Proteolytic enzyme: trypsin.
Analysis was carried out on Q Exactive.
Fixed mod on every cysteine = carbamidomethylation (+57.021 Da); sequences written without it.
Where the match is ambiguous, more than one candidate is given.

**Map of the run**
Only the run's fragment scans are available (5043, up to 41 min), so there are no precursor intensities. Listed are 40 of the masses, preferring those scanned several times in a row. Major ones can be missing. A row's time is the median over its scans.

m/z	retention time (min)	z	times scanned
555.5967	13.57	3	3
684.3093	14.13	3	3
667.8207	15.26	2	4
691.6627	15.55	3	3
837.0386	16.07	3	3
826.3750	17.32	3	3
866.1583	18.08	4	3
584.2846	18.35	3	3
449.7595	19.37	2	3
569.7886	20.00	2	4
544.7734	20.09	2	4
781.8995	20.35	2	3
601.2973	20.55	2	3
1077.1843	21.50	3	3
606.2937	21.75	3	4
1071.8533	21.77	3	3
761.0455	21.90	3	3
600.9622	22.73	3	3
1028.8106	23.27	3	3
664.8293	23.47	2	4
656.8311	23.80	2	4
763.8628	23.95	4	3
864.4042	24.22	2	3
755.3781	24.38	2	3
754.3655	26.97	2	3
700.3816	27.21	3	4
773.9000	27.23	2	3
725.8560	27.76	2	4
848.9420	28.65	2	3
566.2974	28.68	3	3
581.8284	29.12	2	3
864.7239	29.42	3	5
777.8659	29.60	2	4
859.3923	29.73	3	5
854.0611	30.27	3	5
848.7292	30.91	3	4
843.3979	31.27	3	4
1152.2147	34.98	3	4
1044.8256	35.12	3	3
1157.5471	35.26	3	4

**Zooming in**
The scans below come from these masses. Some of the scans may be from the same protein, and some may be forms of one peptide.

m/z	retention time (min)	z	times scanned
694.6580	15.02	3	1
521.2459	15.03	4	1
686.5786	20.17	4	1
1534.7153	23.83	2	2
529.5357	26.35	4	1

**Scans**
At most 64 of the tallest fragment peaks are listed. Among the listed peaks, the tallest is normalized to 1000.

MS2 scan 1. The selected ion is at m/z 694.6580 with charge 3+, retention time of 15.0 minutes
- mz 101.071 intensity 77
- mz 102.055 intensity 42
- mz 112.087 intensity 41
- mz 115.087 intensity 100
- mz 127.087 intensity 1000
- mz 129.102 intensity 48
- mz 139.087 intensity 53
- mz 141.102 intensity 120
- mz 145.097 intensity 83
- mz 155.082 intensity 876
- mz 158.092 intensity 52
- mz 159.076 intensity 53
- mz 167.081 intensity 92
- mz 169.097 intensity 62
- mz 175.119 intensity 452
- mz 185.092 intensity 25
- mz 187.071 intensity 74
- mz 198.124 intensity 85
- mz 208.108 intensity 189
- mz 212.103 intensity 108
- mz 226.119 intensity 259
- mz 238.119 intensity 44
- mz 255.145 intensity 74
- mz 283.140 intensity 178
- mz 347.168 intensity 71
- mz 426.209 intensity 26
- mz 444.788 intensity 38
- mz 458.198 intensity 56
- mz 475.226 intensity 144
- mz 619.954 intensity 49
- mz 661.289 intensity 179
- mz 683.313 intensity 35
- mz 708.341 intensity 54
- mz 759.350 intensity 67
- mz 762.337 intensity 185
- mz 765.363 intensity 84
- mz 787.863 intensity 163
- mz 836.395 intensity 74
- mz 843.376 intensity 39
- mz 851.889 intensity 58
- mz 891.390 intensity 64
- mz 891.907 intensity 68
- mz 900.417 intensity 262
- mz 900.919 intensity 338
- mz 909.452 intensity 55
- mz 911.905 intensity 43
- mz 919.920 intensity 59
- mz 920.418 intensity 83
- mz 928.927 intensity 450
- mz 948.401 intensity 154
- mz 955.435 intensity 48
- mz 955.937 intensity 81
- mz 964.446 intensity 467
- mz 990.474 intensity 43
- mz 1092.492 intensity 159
Top hit: GPSGPQGPRGDKGETGEQGDR, probability 0.90
Labelled peaks:
Q immonium 101.071
E immonium 102.055
R-NH3 immonium 112.087
a2 127.087
b2 155.082
y1-NH3 158.092
int. TG 159.076
int. PS-H2O 167.081
y1 175.119
int. PS 185.092
int. GE 187.071
int. PQ-CO 198.124
int. PQ 226.119
y4++ 238.119
int. GPQ 283.140
y3 347.168
int. PRGD 426.209
y4-NH3 458.198
y4 475.226
y6 661.289
y7 762.337
y9 948.401
y19-H2O++ 955.435
y19-NH3++ 955.937
y19++ 964.446

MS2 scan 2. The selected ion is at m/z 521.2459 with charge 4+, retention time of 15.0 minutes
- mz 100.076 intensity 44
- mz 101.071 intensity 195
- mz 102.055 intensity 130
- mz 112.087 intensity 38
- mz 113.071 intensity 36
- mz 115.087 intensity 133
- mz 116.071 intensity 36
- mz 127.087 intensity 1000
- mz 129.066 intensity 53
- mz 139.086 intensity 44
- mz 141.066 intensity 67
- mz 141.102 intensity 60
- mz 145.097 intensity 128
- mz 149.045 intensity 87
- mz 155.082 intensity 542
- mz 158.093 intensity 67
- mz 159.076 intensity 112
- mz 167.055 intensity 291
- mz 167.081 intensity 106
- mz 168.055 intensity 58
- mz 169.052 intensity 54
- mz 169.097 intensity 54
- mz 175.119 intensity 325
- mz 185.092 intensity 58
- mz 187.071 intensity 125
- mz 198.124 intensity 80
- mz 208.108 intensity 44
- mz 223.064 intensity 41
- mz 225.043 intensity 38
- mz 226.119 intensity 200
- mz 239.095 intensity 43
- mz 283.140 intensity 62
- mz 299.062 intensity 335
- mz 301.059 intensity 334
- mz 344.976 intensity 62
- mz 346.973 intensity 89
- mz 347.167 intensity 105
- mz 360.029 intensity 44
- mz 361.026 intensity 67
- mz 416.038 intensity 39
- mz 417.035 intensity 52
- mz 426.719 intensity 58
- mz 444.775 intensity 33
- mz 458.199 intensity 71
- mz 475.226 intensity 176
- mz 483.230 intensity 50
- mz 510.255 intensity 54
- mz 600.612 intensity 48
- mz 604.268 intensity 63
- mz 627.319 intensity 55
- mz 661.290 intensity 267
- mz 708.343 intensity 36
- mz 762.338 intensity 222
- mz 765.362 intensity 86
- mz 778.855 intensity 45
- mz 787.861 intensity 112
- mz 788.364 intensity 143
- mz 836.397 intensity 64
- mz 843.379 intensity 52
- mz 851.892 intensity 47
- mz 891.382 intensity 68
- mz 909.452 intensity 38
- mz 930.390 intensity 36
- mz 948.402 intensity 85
Same neutral mass as scan 1, in a different charge state and at about the same time. Recurring here: scan 1's b2, y1, y3, y4, y6, y7 and y9.
Top hit: GPSGPQGPRGDKGETGEQGDR, probability 0.90
Labelled peaks:
Q immonium 101.071
E immonium 102.055
R-NH3 immonium 112.087
a2 127.087
int. TG-H2O 141.066
b2 155.082
y1-NH3 158.093
int. TG 159.076
int. PS-H2O 167.081
y1 175.119
int. PS 185.092
int. GE 187.071
int. PQ-CO 198.124
int. PQ 226.119
int. GPQ 283.140
y3 347.167
y4-NH3 458.199
y4 475.226
y5 604.268
y6 661.290
y7 762.338
y8 891.382
y9-H2O 930.390
y9 948.402

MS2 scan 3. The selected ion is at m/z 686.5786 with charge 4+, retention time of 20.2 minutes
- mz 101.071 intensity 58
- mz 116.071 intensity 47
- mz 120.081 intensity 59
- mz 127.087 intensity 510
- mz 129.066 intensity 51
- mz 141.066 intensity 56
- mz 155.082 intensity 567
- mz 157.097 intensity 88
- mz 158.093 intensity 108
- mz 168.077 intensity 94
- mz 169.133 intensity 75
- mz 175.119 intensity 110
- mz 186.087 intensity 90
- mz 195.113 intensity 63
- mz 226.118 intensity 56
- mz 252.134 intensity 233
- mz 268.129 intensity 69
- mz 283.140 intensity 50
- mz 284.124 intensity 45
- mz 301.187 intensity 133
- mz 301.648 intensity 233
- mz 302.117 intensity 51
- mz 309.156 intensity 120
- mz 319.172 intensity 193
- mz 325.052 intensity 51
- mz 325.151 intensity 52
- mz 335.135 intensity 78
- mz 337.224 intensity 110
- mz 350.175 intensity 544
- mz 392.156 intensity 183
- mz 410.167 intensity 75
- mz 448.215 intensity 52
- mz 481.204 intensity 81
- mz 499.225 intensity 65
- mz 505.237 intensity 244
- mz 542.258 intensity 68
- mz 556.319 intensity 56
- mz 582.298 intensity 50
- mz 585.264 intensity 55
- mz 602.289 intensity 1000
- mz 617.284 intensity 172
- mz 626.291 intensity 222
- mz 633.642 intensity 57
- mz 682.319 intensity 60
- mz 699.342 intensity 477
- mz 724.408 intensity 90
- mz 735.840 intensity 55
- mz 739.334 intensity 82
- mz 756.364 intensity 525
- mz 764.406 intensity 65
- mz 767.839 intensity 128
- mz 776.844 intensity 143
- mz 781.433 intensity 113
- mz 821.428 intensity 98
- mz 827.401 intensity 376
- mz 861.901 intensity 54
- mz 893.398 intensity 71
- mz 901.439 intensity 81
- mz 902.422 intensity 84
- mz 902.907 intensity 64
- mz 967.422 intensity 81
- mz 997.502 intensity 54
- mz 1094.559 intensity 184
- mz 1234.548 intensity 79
Top hit: QGPSGSSGERGPPGPM[Oxidation]GPPGIAGPPGESGR, probability 0.98
Labelled peaks:
a1 101.071
int. GP-CO 127.087
int. AG 129.066
int. GP 155.082
a2 158.093
b2-H2O 168.077
y1 175.119
b2 186.087
int. PP 195.113
int. AGP 226.118
int. GPP 252.134
b3 283.140
int. PGE 284.124
y6++ 301.648
int. GPM[Oxidation] 302.117
int. GPPG 309.156
y3 319.172
y7++ 350.175
b5-NH3 410.167
y4 448.215
y5 505.237
y6-NH3 585.264
y6 602.289
b14-H2O++ 617.284
b14++ 626.291
precursor-NH3++++ 682.319
y7 699.342
y8-NH3 739.334
y8 756.364
b17-H2O++ 767.839
b17++ 776.844
y9 827.401
b20-H2O++ 893.398
y11 997.502
y12 1094.559
b14-NH3 1234.548

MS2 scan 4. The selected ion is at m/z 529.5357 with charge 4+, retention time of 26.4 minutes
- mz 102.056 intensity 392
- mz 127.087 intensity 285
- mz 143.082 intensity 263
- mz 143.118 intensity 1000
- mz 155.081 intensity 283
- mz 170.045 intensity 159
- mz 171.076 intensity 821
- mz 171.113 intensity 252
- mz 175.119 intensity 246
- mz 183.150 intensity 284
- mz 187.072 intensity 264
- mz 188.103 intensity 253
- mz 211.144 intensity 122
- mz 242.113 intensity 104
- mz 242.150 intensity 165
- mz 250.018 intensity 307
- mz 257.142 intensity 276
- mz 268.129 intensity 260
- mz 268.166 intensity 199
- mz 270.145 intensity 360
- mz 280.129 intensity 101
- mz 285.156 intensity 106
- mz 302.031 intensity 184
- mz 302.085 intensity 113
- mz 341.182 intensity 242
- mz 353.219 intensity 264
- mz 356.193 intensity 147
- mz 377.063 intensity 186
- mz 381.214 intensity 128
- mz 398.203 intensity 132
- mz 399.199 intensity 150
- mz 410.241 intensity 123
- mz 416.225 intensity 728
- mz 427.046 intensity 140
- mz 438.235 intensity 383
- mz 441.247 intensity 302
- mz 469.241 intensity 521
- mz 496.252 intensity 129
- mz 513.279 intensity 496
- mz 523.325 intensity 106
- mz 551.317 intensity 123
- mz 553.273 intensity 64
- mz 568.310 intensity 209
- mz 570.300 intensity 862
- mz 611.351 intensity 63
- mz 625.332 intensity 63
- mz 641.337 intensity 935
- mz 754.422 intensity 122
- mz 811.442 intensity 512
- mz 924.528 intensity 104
Top hit: GIPGVSGSVGEPGPIGISGPPGAR, probability 0.90
Labelled peaks:
E immonium 102.056
a2 143.118
b2 171.113
y1 175.119
int. SGP 242.113
b3 268.166
int. PGVS 341.182
int. PGVSG 398.203
b7 568.310
y7 641.337
y10 924.528

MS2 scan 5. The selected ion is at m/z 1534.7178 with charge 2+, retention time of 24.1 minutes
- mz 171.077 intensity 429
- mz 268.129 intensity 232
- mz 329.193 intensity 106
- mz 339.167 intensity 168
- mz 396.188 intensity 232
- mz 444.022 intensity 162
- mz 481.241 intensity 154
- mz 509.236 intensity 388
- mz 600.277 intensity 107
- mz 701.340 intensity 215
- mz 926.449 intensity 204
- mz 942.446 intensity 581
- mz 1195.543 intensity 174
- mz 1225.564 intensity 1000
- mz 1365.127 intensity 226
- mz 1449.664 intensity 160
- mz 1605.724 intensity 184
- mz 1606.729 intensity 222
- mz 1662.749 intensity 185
Top hit: GIP[Oxidation]GPPGSP[Oxidation]GPQGFQGPPGEPGEPGSSGPMGPR, probability 0.15; else GIPGPP[Oxidation]GSP[Oxidation]GPQGFQGPPGEPGEPGSSGPMGPR, probability 0.15
Labelled peaks for the first candidate:
int. P[Oxidation]G 171.077
int. P[Oxidation]GP 268.129
y3 329.193
int. PPGS 339.167
int. P[Oxidation]GPQ 396.188
int. P[Oxidation]GPPGS 509.236
int. P[Oxidation]GPQGF 600.277
y7 701.340
y10 942.446
y25++ 1195.543
y13 1225.564
y31++ 1449.664
y17 1605.724
y17 isotope 1606.729
y18 1662.749

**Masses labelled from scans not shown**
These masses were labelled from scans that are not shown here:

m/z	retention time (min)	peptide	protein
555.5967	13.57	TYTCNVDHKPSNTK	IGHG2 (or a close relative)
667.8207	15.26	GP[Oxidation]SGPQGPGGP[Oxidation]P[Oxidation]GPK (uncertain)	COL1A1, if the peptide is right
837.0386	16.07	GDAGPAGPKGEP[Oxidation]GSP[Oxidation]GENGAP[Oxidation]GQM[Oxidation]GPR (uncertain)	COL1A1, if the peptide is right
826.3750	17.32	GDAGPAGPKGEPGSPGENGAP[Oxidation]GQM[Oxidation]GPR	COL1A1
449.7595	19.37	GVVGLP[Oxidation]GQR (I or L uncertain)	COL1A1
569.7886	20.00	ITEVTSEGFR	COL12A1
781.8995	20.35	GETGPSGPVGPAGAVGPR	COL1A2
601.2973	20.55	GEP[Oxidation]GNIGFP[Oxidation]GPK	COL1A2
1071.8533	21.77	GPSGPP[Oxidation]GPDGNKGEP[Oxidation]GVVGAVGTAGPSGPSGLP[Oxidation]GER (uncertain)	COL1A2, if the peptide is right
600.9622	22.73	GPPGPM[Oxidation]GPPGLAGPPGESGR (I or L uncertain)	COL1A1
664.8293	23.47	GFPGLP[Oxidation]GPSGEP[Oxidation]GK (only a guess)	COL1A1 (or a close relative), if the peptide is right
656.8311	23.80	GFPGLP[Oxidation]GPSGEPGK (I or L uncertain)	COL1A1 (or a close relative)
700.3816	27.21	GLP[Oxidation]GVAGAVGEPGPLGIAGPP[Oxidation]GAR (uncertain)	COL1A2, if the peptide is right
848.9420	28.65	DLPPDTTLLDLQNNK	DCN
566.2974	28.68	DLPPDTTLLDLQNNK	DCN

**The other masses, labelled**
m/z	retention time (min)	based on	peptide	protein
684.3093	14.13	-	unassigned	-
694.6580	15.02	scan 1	GPSGPQGPRGDKGETGEQGDR	-
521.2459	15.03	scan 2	GPSGPQGPRGDKGETGEQGDR	-
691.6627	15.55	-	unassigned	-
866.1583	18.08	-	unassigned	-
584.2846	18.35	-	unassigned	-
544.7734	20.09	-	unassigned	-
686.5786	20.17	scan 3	QGPSGSSGERGPPGPM[Oxidation]GPPGIAGPPGESGR	-
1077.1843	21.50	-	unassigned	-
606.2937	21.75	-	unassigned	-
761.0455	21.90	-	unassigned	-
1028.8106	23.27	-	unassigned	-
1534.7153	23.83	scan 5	GIP[Oxidation]GPPGSP[Oxidation]GPQGFQGPPGEPGEPGSSGPMGPR (only a guess)	-
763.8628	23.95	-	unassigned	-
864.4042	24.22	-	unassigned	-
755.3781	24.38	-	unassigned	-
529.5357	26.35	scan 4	GIPGVSGSVGEPGPIGISGPPGAR	-
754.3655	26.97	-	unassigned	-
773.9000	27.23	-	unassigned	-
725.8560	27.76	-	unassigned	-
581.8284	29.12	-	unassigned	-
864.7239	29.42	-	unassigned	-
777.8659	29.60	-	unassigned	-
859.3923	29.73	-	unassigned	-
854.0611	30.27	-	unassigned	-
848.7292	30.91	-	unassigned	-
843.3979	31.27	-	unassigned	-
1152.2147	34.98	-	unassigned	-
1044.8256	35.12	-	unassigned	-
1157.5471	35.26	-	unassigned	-